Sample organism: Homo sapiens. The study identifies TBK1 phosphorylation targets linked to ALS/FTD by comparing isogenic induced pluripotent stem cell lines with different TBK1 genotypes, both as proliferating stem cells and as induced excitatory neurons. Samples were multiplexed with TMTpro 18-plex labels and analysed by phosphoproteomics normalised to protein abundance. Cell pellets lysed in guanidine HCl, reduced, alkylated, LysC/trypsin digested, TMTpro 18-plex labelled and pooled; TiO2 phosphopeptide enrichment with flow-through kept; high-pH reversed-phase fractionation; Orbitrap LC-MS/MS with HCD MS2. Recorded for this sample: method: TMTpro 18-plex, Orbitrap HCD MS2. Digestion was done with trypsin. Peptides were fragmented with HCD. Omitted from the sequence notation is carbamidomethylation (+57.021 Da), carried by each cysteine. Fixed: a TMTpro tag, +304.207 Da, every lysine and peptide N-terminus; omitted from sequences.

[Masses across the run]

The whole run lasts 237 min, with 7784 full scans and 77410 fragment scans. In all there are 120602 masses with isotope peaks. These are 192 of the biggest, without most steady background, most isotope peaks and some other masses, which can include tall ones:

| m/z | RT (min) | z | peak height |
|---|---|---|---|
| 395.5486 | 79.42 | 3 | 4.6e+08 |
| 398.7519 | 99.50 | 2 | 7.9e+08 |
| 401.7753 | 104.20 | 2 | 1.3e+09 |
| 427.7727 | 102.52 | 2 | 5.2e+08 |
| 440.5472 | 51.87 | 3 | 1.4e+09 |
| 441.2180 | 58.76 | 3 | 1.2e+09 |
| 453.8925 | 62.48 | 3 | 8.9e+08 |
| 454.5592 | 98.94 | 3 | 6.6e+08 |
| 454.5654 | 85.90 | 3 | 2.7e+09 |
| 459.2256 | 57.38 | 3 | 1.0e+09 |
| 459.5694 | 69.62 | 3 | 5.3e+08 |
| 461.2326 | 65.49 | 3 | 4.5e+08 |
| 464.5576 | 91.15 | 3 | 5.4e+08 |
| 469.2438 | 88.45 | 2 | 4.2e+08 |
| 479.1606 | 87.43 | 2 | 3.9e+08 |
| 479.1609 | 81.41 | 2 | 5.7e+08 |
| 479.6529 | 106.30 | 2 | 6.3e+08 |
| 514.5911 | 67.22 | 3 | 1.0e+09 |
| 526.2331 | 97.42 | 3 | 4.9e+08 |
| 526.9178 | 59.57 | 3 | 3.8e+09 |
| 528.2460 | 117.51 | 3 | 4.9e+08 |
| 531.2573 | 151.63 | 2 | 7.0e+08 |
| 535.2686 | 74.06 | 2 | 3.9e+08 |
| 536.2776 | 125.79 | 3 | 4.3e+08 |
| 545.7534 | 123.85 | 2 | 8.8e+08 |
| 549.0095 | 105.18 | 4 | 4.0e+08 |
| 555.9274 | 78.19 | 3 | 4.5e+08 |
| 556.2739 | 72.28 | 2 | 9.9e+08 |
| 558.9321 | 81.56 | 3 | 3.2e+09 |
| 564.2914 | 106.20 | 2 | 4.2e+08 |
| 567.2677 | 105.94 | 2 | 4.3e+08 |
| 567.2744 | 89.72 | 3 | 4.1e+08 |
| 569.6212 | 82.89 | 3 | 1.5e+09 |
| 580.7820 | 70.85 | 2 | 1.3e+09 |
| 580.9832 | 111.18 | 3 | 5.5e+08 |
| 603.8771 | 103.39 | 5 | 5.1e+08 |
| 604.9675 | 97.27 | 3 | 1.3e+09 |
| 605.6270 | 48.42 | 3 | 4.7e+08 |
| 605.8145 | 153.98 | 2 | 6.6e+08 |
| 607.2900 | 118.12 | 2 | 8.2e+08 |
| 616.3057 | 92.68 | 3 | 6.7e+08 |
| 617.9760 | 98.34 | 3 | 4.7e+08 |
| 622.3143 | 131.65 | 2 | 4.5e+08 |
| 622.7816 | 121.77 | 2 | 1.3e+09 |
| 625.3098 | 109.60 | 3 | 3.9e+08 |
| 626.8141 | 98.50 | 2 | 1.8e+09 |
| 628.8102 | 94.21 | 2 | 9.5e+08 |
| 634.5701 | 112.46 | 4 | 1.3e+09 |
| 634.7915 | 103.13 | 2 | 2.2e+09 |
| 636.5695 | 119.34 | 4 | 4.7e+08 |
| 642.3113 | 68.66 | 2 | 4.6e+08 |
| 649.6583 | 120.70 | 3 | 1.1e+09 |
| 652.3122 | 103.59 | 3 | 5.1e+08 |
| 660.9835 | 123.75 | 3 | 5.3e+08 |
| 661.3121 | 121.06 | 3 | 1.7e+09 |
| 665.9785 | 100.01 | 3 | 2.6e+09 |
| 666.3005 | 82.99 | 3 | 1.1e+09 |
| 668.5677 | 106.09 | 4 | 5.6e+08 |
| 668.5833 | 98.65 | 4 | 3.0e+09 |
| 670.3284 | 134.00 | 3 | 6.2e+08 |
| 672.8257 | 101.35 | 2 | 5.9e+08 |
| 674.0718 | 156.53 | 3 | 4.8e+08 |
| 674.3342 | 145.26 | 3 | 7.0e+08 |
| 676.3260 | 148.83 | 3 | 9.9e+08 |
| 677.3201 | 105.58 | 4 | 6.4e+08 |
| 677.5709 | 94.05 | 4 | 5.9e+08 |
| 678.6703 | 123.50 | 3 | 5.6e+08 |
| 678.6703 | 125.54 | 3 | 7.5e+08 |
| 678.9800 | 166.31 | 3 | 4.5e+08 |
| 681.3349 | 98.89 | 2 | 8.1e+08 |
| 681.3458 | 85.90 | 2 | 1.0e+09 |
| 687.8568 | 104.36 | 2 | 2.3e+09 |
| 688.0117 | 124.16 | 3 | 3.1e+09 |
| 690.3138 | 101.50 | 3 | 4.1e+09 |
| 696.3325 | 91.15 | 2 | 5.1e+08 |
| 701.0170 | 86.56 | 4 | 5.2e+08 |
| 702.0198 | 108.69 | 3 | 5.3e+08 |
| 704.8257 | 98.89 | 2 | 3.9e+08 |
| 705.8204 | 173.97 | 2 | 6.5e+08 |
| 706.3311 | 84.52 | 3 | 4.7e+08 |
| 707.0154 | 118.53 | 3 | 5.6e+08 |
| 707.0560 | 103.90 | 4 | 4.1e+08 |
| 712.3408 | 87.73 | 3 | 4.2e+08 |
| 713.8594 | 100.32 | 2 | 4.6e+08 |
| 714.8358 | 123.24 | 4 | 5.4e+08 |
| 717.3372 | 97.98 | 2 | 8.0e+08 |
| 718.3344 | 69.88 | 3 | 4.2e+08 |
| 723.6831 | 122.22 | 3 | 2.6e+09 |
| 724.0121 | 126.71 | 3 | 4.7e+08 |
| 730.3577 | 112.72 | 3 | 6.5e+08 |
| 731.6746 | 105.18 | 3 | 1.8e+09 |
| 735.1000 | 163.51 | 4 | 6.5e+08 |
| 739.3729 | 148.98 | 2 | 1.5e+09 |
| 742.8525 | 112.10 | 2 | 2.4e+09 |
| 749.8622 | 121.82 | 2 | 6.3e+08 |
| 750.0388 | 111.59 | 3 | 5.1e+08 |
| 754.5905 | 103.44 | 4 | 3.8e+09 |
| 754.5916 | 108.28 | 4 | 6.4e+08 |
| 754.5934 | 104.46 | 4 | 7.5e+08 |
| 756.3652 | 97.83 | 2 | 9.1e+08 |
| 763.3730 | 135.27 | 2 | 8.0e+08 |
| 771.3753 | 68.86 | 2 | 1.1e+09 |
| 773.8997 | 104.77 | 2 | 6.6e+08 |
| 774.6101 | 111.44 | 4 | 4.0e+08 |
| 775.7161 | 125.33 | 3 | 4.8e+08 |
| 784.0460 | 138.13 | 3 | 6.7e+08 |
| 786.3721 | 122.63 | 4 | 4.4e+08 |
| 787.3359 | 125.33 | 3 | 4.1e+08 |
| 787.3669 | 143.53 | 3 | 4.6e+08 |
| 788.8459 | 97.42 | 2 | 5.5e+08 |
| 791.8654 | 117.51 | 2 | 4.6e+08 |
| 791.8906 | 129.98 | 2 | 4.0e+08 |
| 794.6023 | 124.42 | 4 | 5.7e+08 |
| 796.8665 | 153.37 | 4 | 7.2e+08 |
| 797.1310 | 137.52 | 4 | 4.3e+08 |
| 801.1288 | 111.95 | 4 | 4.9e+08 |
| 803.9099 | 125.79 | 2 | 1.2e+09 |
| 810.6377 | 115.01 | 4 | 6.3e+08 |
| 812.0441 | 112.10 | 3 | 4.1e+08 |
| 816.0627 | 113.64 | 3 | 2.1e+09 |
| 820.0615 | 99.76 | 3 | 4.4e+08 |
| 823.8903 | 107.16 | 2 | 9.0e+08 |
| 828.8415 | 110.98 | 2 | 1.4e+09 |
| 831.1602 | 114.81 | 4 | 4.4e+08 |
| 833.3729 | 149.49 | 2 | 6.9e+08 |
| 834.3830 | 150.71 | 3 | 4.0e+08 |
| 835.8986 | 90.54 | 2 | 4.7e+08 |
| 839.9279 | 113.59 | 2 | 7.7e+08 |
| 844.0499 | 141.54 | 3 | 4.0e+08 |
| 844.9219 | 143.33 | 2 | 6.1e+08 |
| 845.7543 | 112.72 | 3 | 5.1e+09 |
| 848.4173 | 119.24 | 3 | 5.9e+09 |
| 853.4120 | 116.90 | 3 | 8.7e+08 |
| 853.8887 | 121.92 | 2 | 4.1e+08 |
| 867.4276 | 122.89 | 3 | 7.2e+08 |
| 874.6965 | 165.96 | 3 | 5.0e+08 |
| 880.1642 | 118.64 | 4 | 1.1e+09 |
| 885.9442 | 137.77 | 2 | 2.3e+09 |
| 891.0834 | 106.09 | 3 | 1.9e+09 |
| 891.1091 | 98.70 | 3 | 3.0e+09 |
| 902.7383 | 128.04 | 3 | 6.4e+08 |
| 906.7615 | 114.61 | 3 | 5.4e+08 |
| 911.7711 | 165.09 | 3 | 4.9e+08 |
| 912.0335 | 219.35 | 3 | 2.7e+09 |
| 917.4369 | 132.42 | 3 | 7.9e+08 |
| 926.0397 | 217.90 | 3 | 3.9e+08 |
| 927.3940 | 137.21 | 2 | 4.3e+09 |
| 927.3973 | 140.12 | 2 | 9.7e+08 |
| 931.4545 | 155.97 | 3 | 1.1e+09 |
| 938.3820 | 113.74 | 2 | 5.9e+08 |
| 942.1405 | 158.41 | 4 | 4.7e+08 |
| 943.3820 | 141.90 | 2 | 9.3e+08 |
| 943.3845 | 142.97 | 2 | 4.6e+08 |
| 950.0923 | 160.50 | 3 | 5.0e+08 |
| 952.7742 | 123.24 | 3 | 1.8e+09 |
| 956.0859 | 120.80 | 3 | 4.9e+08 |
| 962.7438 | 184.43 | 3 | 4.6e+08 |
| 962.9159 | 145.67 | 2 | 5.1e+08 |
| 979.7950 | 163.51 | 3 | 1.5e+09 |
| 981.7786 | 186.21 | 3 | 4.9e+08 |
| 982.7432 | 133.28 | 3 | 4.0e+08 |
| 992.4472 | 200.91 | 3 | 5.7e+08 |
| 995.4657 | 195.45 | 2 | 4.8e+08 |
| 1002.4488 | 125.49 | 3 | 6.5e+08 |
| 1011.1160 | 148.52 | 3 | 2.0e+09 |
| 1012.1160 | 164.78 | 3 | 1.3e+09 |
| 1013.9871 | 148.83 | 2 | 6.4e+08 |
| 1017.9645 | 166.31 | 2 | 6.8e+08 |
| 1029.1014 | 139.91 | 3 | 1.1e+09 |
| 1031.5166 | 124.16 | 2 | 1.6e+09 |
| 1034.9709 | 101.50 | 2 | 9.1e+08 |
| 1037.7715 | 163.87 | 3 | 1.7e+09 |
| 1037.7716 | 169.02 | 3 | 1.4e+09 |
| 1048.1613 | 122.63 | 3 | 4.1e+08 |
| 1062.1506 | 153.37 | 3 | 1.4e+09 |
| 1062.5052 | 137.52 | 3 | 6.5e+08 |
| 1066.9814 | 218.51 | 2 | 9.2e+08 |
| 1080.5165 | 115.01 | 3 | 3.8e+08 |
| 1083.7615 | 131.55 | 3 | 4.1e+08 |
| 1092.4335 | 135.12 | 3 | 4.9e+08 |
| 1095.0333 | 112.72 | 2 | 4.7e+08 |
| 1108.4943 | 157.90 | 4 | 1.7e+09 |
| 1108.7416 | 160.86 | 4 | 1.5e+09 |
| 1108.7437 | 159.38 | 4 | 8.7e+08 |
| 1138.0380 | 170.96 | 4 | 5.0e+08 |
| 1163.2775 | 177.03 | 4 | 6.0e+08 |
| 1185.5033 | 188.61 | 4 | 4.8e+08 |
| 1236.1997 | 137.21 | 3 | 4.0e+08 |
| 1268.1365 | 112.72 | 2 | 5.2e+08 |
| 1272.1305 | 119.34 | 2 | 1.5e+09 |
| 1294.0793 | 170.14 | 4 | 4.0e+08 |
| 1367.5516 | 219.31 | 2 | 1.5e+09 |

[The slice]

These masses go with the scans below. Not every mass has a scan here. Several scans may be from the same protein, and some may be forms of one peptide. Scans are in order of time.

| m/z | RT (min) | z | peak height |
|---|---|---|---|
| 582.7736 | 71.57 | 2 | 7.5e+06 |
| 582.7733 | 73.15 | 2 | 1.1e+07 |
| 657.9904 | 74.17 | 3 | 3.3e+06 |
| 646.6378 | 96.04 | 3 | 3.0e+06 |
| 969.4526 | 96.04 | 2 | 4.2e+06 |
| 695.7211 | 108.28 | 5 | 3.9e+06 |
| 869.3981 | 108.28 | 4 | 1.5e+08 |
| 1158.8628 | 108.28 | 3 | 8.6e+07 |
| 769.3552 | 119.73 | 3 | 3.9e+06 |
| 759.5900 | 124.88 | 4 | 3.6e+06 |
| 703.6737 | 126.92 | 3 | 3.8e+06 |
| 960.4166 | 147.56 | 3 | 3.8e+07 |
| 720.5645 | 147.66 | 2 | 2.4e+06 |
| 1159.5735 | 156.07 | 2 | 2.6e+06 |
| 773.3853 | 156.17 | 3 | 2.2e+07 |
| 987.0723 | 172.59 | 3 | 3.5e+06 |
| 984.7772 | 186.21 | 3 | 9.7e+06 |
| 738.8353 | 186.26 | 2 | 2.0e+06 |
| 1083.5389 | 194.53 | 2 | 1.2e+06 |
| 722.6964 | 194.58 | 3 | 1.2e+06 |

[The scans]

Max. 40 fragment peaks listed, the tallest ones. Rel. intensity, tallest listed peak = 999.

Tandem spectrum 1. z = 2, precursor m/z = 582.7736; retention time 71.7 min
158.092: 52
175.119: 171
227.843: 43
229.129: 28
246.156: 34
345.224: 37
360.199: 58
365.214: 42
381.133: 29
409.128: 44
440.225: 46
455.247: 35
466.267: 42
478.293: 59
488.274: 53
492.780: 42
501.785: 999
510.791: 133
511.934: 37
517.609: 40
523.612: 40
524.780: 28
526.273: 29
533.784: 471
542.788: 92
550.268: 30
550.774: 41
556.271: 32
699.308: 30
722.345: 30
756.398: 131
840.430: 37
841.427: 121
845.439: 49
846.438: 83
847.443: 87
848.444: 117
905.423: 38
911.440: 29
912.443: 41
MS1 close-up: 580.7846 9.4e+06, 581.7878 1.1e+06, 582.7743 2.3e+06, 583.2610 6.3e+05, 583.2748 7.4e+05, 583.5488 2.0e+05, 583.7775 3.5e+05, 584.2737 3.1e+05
ID: S[Phospho]NM[Oxidation]SVAR
Probability: 0.70
Other possibilities: SNM[Oxidation]S[Phospho]VAR, probability 0.25
Same sequence; the site is what is uncertain.
From: Death-associated protein kinase 1 (DAPK1, P53355)
Fragment annotation (top candidate):
y1-NH3+ 158.092
y1+ 175.119
y2-NH3+ 229.129
y2+ 246.156
y3+ 345.224
b2-H3PO4+ 488.274
p-H3PO4++ 533.784
p-CH4SO++ 550.774
b4-H3PO4+ 722.345

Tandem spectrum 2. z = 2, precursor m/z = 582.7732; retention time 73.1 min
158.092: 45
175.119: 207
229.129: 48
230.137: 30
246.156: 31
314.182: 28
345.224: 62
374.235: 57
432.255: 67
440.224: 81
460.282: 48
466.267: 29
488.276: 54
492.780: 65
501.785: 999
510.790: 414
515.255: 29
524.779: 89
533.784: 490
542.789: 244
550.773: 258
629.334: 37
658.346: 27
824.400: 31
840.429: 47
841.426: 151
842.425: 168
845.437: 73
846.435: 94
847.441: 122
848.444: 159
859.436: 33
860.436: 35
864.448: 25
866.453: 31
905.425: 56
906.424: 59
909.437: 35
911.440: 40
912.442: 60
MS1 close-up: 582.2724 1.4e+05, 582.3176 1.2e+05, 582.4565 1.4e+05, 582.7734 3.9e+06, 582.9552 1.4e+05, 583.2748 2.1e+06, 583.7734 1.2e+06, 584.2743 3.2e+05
ID: S[Phospho]NM[Oxidation]SVAR
Probability: 0.98
From: Death-associated protein kinase 1 (DAPK1, P53355)
Fragment annotation:
y1-NH3+ 158.092
y1+ 175.119
y2-NH3+ 229.129
y2+ 246.156
y3+ 345.224
y4+ 432.255
b2-H3PO4+ 488.276
p-H3PO4++ 533.784
p-CH4SO++ 550.773
y6-CH4SO+ 629.334

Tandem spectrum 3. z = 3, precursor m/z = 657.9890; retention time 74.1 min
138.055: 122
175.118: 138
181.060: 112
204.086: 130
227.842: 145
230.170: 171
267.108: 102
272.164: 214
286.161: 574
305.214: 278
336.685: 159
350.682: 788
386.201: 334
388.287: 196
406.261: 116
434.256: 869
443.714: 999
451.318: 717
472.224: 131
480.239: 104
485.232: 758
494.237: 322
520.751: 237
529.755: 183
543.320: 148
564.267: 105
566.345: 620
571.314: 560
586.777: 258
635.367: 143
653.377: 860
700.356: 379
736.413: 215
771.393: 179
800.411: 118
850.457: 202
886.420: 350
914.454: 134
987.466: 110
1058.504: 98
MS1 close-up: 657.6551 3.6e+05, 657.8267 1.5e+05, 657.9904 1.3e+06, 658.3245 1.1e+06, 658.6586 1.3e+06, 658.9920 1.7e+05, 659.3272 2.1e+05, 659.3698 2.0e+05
ID: EHEADTANM[Oxidation]SDK
Probability: 0.99
From: N-alpha-acetyltransferase 15, NatA auxiliary subunit (NAA15, Q9BXJ9)
Fragment annotation:
int HE 267.108
b2++ 286.161
tag ion 305.214
b3++ 350.682
b4++ 386.201
a1+ 406.261
b1+ 434.256
b5++ 443.714
y1+ 451.318
b6-H2O++ 485.232
b6++ 494.237
b7-H2O++ 520.751
b7++ 529.755
a2+ 543.320
y2+ 566.345
b2+ 571.314
b8++ 586.777
y3-H2O+ 635.367
y3+ 653.377
b3+ 700.356
y4-CH4SO+ 736.413
b4+ 771.393
y4+ 800.411
y5-CH4SO+ 850.457
b5+ 886.420
y5+ 914.454
b6+ 987.466
b7+ 1058.504

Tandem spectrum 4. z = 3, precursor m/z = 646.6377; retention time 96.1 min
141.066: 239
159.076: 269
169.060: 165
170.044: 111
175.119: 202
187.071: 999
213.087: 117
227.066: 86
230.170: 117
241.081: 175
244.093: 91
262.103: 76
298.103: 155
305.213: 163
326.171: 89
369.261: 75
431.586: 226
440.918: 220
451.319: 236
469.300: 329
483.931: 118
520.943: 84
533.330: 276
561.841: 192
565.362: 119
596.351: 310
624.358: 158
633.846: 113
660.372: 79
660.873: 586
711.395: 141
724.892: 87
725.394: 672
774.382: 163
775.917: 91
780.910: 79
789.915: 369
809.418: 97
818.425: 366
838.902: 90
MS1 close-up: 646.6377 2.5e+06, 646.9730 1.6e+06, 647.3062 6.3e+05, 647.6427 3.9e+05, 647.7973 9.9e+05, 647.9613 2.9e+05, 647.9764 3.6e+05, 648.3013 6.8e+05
ID: KAEQGS[Phospho]EEEGEG
Probability: 0.99
From: ATP-binding cassette sub-family F member 1 (ABCF1, Q8NE71)
Fragment annotation:
y2-H2O+ 187.071
y3-H2O+ 244.093
y3+ 262.103
tag ion 305.213
b1++ 369.261
b3++ 469.300
b4++ 533.330
b5++ 561.841
b6-H3PO4++ 596.351
b7-H3PO4++ 660.873
b8-H3PO4++ 725.394
b8++ 774.382
b9-H3PO4++ 789.915
b10-H3PO4++ 818.425
b9++ 838.902

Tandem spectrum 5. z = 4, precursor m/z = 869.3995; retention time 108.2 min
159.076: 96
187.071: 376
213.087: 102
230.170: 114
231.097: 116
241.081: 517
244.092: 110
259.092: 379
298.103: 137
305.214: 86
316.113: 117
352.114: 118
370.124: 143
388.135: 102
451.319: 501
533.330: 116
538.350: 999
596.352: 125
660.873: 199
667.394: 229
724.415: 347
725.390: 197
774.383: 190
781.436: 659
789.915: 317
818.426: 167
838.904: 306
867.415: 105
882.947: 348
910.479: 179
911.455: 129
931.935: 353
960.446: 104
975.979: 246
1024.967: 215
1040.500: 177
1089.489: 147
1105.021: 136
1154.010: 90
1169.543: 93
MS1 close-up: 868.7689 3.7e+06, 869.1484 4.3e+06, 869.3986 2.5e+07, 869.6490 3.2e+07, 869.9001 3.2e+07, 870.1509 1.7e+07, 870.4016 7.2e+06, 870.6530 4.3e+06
Compared with scan 4, the neutral mass is about 1536.68 Da heavier. The peaks in common include scan 4's b4++, b8++ and b9++.
ID: KAEQGS[Phospho]EEEGEGEEEEEEGGESK
Probability: 0.99
From: ATP-binding cassette sub-family F member 1 (ABCF1, Q8NE71)
Fragment annotation:
int EG-CO 159.076
int EG 187.071
int EE-CO 231.097
int EE-H2O 241.081
int GEG 244.092
int EE 259.092
int EEG-H2O 298.103
tag ion 305.214
int EEG 316.113
int EEE-H2O 370.124
int EEE 388.135
y1+ 451.319
b4++ 533.330
y2+ 538.350
b6-H3PO4++ 596.352
b7-H3PO4++ 660.873
y3+ 667.394
y4+ 724.415
b8-H3PO4++ 725.390
b8++ 774.383
y5+ 781.436
b9-H3PO4++ 789.915
b10-H3PO4++ 818.426
b9++ 838.904
b10++ 867.415
b11-H3PO4++ 882.947
y6+ 910.479
b12-H3PO4++ 911.455
b11++ 931.935
b12++ 960.446
b13-H3PO4++ 975.979
b13++ 1024.967
b14-H3PO4++ 1040.500
b14++ 1089.489
b15-H3PO4++ 1105.021
b15++ 1154.010
b16-H3PO4++ 1169.543

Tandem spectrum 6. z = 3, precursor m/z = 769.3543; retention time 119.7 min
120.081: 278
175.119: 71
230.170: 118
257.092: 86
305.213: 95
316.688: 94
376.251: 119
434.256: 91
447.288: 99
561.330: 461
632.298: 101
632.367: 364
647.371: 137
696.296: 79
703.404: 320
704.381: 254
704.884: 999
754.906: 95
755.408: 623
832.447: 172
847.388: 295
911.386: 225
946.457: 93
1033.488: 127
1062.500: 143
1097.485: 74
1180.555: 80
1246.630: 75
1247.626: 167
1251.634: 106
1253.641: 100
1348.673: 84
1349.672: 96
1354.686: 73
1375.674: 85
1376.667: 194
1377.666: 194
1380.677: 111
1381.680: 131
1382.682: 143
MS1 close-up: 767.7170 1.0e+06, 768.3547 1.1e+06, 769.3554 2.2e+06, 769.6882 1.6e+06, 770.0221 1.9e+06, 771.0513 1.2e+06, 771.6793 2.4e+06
ID: AANAAEN[Deamidated]DFSVSQAEM[Oxidation]SSR
Probability: 0.95
From: ATP-binding cassette sub-family F member 1 (ABCF1, Q8NE71)
Fragment annotation:
imm F 120.081
y1+ 175.119
tag ion 305.213
b1+ 376.251
b2+ 447.288
b3+ 561.330
y6-CH4SO+ 632.298
b4+ 632.367
y6+ 696.296
b5+ 703.404
b6+ 832.447
y8-CH4SO+ 847.388
y8+ 911.386
y9-CH4SO+ 946.457
y10-CH4SO+ 1033.488
b8+ 1062.500
y10+ 1097.485
y11-CH4SO+ 1180.555
b11-H2O+ 1377.666

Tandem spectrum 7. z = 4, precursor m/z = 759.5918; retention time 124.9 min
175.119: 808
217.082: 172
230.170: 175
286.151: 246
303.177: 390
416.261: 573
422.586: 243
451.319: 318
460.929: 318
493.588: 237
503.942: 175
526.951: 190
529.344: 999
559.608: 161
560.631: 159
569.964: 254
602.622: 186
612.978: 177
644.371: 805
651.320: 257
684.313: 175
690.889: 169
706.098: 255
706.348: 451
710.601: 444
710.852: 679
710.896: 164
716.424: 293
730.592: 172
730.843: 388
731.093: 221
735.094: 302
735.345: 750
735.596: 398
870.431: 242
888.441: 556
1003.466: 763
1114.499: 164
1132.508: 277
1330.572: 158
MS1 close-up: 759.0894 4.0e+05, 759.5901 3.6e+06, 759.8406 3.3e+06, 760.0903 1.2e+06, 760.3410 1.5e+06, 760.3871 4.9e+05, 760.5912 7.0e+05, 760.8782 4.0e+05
ID: RKTSS[Phospho]DDES[Phospho]EEDEDDLLQR
Probability: 0.45
Other possibilities: RKTS[Phospho]SDDES[Phospho]EEDEDDLLQR, probability 0.40; RKT[Phospho]SSDDES[Phospho]EEDEDDLLQR, probability 0.15
Same sequence; the site is what is uncertain.
From: U3 small nucleolar RNA-associated protein 18 homolog (UTP18, Q9Y5J1)
Fragment annotation (top candidate):
y1+ 175.119
y2-NH3+ 286.151
y2+ 303.177
y3+ 416.261
b7+++ 493.588
y4+ 529.344
y5+ 644.371
b7-H3PO4++ 690.889
p-H3PO4++++ 735.094
p-H3PO4++++ iso1 735.345
p-H3PO4++++ iso2 735.596
y7-H2O+ 870.431
y7+ 888.441
y8+ 1003.466
y9-H2O+ 1114.499
y9+ 1132.508
y11-H3PO4+ 1330.572

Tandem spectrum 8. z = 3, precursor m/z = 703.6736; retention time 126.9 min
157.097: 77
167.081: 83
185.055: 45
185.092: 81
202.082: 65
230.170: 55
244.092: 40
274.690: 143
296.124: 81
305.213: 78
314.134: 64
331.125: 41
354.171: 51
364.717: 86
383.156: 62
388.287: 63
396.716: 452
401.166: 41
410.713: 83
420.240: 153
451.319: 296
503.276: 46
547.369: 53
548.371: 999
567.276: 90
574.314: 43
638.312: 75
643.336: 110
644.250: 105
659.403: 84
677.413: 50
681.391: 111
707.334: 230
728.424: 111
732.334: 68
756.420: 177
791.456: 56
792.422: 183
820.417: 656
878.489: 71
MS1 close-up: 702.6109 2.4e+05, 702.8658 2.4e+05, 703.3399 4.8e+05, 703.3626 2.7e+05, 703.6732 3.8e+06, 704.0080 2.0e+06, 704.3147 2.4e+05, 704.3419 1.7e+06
ID: DM[Oxidation]AS[Phospho]LPSESNEPK
Probability: 0.99
From: SEC23-interacting protein (SEC23IP, Q9Y6Y8)
Fragment annotation:
int PS-CO 157.097
int PS-H2O 167.081
int PS 185.092
int SN 202.082
int NE 244.092
y2++ 274.690
int PSE-H2O 296.124
tag ion 305.213
int PSE 314.134
int ESN 331.125
int PSES 401.166
b1+ 420.240
y1+ 451.319
b2-CH4SO+ 503.276
y2+ 548.371
b2+ 567.276
b3-CH4SO+ 574.314
b3+ 638.312
int PSESNE 644.250
y3-H2O+ 659.403
y3+ 677.413
b4-H3PO4+ 707.334
y4+ 791.456
b5-H3PO4+ 820.417
y5+ 878.489

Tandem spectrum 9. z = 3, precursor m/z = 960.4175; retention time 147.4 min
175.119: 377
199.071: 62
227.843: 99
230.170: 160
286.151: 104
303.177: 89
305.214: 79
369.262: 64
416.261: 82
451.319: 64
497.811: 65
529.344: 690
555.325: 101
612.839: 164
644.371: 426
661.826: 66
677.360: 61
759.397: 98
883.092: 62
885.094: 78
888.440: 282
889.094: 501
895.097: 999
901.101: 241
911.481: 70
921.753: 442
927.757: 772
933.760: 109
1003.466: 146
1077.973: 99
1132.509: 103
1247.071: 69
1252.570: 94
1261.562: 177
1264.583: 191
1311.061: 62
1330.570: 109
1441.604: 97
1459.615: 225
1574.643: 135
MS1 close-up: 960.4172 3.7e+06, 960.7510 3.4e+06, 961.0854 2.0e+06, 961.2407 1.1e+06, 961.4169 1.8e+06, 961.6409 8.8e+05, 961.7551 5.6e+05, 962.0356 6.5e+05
ID: KTSS[Phospho]DDES[Phospho]EEDEDDLLQR
Probability: 0.40
Other possibilities: KTS[Phospho]SDDES[Phospho]EEDEDDLLQR, probability 0.40; KT[Phospho]SSDDES[Phospho]EEDEDDLLQR, probability 0.20
Same sequence; the site is what is uncertain.
From: U3 small nucleolar RNA-associated protein 18 homolog (UTP18, Q9Y5J1)
Fragment annotation (top candidate):
y1+ 175.119
y2-NH3+ 286.151
y2+ 303.177
tag ion 305.214
b1++ 369.262
y3+ 416.261
b4-H3PO4++ 497.811
y4+ 529.344
b5-H3PO4++ 555.325
b6-H3PO4++ 612.839
y5+ 644.371
b6++ 661.826
b7-H3PO4++ 677.360
y6+ 759.397
y7+ 888.440
p-H3PO4+++ 927.757
y8+ 1003.466
y9+ 1132.509
y10+ 1261.562
y11-H3PO4+ 1330.570
y12-H3PO4+ 1459.615
y13-H3PO4+ 1574.643

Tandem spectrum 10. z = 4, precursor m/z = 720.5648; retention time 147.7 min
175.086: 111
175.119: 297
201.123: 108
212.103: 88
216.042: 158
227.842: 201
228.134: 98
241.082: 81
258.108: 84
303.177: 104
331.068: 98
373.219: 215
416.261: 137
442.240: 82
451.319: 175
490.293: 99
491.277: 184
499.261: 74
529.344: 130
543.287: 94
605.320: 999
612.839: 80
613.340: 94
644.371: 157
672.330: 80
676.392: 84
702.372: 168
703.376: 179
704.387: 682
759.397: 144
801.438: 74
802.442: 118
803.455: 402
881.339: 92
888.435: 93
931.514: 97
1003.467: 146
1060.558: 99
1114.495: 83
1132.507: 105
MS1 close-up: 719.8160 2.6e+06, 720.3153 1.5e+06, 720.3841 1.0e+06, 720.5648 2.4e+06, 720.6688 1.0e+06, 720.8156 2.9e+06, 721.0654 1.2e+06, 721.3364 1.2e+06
ID: KTSS[Phospho]DDES[Phospho]EEDEDDLLQR
Probability: 0.40
Other possibilities: KTS[Phospho]SDDES[Phospho]EEDEDDLLQR, probability 0.35; KT[Phospho]SSDDES[Phospho]EEDEDDLLQR, probability 0.15
Same sequence; the site is what is uncertain.
From: U3 small nucleolar RNA-associated protein 18 homolog (UTP18, Q9Y5J1)
Fragment annotation (top candidate):
y1+ 175.119
y2+ 303.177
y3+ 416.261
y4+ 529.344
b6-H3PO4++ 612.839
b6-H3PO4++ iso1 613.340
y5+ 644.371
y6+ 759.397
y7+ 888.435
y8+ 1003.467
y9-H2O+ 1114.495
y9+ 1132.507

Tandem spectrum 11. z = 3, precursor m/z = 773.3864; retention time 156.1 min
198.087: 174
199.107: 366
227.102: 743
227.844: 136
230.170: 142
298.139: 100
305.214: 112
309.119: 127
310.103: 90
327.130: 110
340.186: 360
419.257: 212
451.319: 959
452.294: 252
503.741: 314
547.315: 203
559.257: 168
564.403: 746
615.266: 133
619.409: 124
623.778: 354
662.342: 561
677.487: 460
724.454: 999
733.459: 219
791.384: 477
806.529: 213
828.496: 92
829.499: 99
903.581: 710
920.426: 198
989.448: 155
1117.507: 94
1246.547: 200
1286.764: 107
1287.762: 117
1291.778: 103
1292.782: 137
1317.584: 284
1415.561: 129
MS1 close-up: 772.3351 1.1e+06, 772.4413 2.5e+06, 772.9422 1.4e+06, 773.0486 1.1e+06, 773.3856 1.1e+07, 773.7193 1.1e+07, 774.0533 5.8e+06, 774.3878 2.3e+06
ID: NQDEES[Phospho]QEAPELLK
Probability: 0.99
From: ATP-binding cassette sub-family F member 1 (ABCF1, Q8NE71)
Fragment annotation:
int PE-CO 199.107
int PE 227.102
int EAP 298.139
tag ion 305.214
int PEL 340.186
b1+ 419.257
y1+ 451.319
y5++ 452.294
b2+ 547.315
y2+ 564.403
b3+ 662.342
y3+ 677.487
b4+ 791.384
y4+ 806.529
y5+ 903.581
b5+ 920.426
b6-H3PO4+ 989.448
b7-H3PO4+ 1117.507
b8-H3PO4+ 1246.547
b9-H3PO4+ 1317.584
b9+ 1415.561

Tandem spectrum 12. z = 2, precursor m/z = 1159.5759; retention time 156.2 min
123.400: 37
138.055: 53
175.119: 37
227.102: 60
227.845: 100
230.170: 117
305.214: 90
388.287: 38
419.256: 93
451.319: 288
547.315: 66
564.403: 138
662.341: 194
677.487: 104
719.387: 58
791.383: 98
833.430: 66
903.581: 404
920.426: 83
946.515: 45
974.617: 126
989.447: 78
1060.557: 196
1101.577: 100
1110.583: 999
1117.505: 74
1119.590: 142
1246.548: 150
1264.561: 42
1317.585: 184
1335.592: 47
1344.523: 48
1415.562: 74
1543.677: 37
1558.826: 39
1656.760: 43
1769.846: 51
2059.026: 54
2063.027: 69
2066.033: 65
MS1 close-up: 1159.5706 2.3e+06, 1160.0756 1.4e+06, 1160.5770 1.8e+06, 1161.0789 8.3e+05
Same neutral mass as scan 11, at another charge and at about the same time. The peaks in common include scan 11's b3+, b4+, b5+, b9+, y1+, y2+, y3+ and y5+.
ID: NQDEES[Phospho]QEAPELLK
Probability: 0.99
From: ATP-binding cassette sub-family F member 1 (ABCF1, Q8NE71)
Fragment annotation:
int PE 227.102
tag ion 305.214
b1+ 419.256
y1+ 451.319
b2+ 547.315
y2+ 564.403
b3+ 662.341
y3+ 677.487
b4+ 791.383
y5+ 903.581
b5+ 920.426
y6+ 974.617
b6-H3PO4+ 989.447
p-H3PO4++ 1110.583
b7-H3PO4+ 1117.505
b8-H3PO4+ 1246.548
b9-H3PO4+ 1317.585
b8+ 1344.523
b9+ 1415.562
b11-H3PO4+ 1543.677
y11-H3PO4+ 1558.826
b12-H3PO4+ 1656.760
b13-H3PO4+ 1769.846

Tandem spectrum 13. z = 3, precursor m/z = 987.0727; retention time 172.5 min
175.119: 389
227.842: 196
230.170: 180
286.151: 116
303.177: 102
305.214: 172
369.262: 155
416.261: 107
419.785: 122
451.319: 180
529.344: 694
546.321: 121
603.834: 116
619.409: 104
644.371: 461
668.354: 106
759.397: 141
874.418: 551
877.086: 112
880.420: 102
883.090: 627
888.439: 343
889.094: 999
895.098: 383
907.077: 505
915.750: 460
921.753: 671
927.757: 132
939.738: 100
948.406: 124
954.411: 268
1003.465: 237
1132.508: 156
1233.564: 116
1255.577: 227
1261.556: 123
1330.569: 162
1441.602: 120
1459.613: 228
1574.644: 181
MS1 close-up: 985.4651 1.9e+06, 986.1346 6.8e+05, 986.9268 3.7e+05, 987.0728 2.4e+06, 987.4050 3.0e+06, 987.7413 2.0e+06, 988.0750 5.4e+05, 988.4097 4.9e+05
ID: KTS[Phospho]S[Phospho]DDES[Phospho]EEDEDDLLQR
Probability: 0.85
Other possibilities: KT[Phospho]S[Phospho]SDDES[Phospho]EEDEDDLLQR, probability 0.05; KT[Phospho]SS[Phospho]DDES[Phospho]EEDEDDLLQR, probability 0.05
Same sequence; the site is what is uncertain.
From: U3 small nucleolar RNA-associated protein 18 homolog (UTP18, Q9Y5J1)
Fragment annotation (top candidate):
y1+ 175.119
y2-NH3+ 286.151
y2+ 303.177
tag ion 305.214
b1++ 369.262
y3+ 416.261
b2++ 419.785
y4+ 529.344
y5+ 644.371
y6+ 759.397
y7+ 888.439
p-H3PO4+++ 954.411
y8+ 1003.465
y9+ 1132.508
y10+ 1261.556
y11-H3PO4+ 1330.569
y12-H3PO4+ 1459.613
y13-H3PO4+ 1574.644

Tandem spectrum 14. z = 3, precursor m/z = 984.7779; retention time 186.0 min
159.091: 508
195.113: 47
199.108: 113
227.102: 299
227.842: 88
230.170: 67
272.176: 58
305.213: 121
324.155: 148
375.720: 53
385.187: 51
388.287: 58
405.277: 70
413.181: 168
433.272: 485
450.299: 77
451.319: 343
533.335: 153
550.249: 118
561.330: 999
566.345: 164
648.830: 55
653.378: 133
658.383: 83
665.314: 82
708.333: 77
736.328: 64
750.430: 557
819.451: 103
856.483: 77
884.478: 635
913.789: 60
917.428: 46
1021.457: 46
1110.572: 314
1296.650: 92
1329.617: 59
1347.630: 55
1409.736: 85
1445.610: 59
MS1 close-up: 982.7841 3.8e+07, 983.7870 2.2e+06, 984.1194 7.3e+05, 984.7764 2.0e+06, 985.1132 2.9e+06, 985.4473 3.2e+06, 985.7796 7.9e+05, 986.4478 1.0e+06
ID: QQPPEPEWIGDGES[Phospho]TS[Phospho]PSDK
Probability: 0.70
Other possibilities: QQPPEPEWIGDGEST[Phospho]S[Phospho]PSDK, probability 0.30
Same sequence; the site is what is uncertain.
From: ATP-binding cassette sub-family F member 1 (ABCF1, Q8NE71)
Fragment annotation (top candidate):
imm W 159.091
int PP 195.113
int PE-CO 199.108
int PE 227.102
tag ion 305.213
int PPE 324.155
y4++ 375.720
a1+ 405.277
int PEW 413.181
b1+ 433.272
y1+ 451.319
a2+ 533.335
int PPEPE 550.249
b2+ 561.330
y2+ 566.345
y3+ 653.378
b3+ 658.383
int PPEPEW 736.328
y4+ 750.430
y5-H3PO4+ 819.451
a5+ 856.483
b5+ 884.478
y5+ 917.428
b7+ 1110.572
b8+ 1296.650
b9+ 1409.736
y11-H3PO4+ 1445.610

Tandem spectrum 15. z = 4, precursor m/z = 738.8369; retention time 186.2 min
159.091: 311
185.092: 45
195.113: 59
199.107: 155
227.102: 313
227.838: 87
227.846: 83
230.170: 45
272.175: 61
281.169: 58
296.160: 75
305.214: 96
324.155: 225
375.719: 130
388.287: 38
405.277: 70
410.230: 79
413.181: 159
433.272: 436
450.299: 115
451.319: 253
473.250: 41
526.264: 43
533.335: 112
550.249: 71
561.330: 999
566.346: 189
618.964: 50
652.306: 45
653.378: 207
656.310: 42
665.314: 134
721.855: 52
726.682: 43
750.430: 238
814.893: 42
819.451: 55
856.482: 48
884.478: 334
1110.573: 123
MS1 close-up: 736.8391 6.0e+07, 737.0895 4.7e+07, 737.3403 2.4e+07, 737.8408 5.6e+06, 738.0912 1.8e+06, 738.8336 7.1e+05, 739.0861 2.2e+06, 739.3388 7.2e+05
ID: QQPPEPEWIGDGES[Phospho]TS[Phospho]PSDK
Probability: 0.65
Other possibilities: QQPPEPEWIGDGEST[Phospho]S[Phospho]PSDK, probability 0.25
Same sequence; the site is what is uncertain.
From: ATP-binding cassette sub-family F member 1 (ABCF1, Q8NE71)
Fragment annotation (top candidate):
imm W 159.091
int PS 185.092
int PP 195.113
int PE-CO 199.107
int PE 227.102
tag ion 305.214
int PPE 324.155
y4++ 375.719
a1+ 405.277
y5-H3PO4++ 410.230
int PEW 413.181
b1+ 433.272
y1+ 451.319
int PEWI 526.264
a2+ 533.335
int PPEPE 550.249
b2+ 561.330
y2+ 566.346
y3+ 653.378
y4+ 750.430
y5-H3PO4+ 819.451
a5+ 856.482
b5+ 884.478
b7+ 1110.573

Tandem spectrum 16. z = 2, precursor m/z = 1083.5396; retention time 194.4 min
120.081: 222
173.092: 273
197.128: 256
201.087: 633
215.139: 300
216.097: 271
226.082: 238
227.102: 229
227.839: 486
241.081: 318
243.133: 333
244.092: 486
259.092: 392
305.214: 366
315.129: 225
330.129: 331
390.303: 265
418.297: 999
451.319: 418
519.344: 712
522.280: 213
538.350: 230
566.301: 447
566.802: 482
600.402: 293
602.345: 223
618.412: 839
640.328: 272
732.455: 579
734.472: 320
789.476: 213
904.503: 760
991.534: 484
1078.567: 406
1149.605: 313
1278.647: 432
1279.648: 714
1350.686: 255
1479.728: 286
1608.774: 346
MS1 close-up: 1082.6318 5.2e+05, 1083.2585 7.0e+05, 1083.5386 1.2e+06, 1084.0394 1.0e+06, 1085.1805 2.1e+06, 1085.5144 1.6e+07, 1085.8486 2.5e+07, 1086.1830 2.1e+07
ID: ITVNGDSSAEAEELANEI
Probability: 0.99
From: N-alpha-acetyltransferase 15, NatA auxiliary subunit (NAA15, Q9BXJ9)
Fragment annotation:
int AE-CO 173.092
int AE 201.087
int NE-CO 216.097
int NE-H2O 226.082
int EE-H2O 241.081
y2-H2O+ 243.133
int NE 244.092
int EE 259.092
tag ion 305.214
int ANE 315.129
int EAE 330.129
a1+ 390.303
b1+ 418.297
b2+ 519.344
b3-H2O+ 600.402
b3+ 618.412
b4+ 732.455
b5+ 789.476
b6+ 904.503
b7+ 991.534
b8+ 1078.567
b9+ 1149.605
b10+ 1278.647

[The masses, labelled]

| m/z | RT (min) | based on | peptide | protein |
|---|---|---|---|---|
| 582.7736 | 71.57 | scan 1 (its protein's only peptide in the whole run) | S[Phospho]NM[Oxidation]SVAR (site uncertain) | DAPK1 (rests on one peptide) |
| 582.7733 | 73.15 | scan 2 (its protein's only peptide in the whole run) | S[Phospho]NM[Oxidation]SVAR | DAPK1 (rests on one peptide) |
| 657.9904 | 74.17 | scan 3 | EHEADTANM[Oxidation]SDK | NAA15 |
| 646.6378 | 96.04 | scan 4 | KAEQGS[Phospho]EEEGEG | ABCF1 |
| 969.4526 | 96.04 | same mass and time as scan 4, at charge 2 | KAEQGS[Phospho]EEEGEG | ABCF1 |
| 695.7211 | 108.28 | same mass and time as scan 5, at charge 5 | KAEQGS[Phospho]EEEGEGEEEEEEGGESK | ABCF1 |
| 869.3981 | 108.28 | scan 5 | KAEQGS[Phospho]EEEGEGEEEEEEGGESK | ABCF1 |
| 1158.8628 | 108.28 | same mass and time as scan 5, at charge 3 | KAEQGS[Phospho]EEEGEGEEEEEEGGESK | ABCF1 |
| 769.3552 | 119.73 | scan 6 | AANAAEN[Deamidated]DFSVSQAEM[Oxidation]SSR | ABCF1 |
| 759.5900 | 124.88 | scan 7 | RKTSS[Phospho]DDES[Phospho]EEDEDDLLQR (site uncertain) | UTP18 |
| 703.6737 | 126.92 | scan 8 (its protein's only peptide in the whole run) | DM[Oxidation]AS[Phospho]LPSESNEPK | SEC23IP (rests on one peptide) |
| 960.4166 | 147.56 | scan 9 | KTSS[Phospho]DDES[Phospho]EEDEDDLLQR (site uncertain) | UTP18 |
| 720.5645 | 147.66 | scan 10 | KTSS[Phospho]DDES[Phospho]EEDEDDLLQR (site uncertain) | UTP18 |
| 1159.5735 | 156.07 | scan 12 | NQDEES[Phospho]QEAPELLK | ABCF1 |
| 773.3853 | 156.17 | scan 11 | NQDEES[Phospho]QEAPELLK | ABCF1 |
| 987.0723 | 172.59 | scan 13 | KTS[Phospho]S[Phospho]DDES[Phospho]EEDEDDLLQR (site uncertain) | UTP18 |
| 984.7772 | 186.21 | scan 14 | QQPPEPEWIGDGES[Phospho]TS[Phospho]PSDK (site uncertain) | ABCF1 |
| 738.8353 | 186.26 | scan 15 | QQPPEPEWIGDGES[Phospho]TS[Phospho]PSDK (site uncertain) | ABCF1 |
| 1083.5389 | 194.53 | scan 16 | ITVNGDSSAEAEELANEI | NAA15 |
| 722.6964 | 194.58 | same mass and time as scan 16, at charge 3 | ITVNGDSSAEAEELANEI | NAA15 |

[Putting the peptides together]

- Scans 3 and 16: 2 peptides of N-alpha-acetyltransferase 15, NatA auxiliary subunit (NAA15, Q9BXJ9). These scans cover residues 579-590 and 849-866 of its 866 residues.
- Scans 4, 5, 6, 11, 12, 14 and 15: 5 peptides of ATP-binding cassette sub-family F member 1 (ABCF1, Q8NE71). These scans cover residues 7-26, 223-245, 276-294 and 590-603 of its 845 residues.
- Scans 7, 9, 10 and 13: 2 peptides of U3 small nucleolar RNA-associated protein 18 homolog (UTP18, Q9Y5J1). These scans cover residues 202-220 of its 556 residues.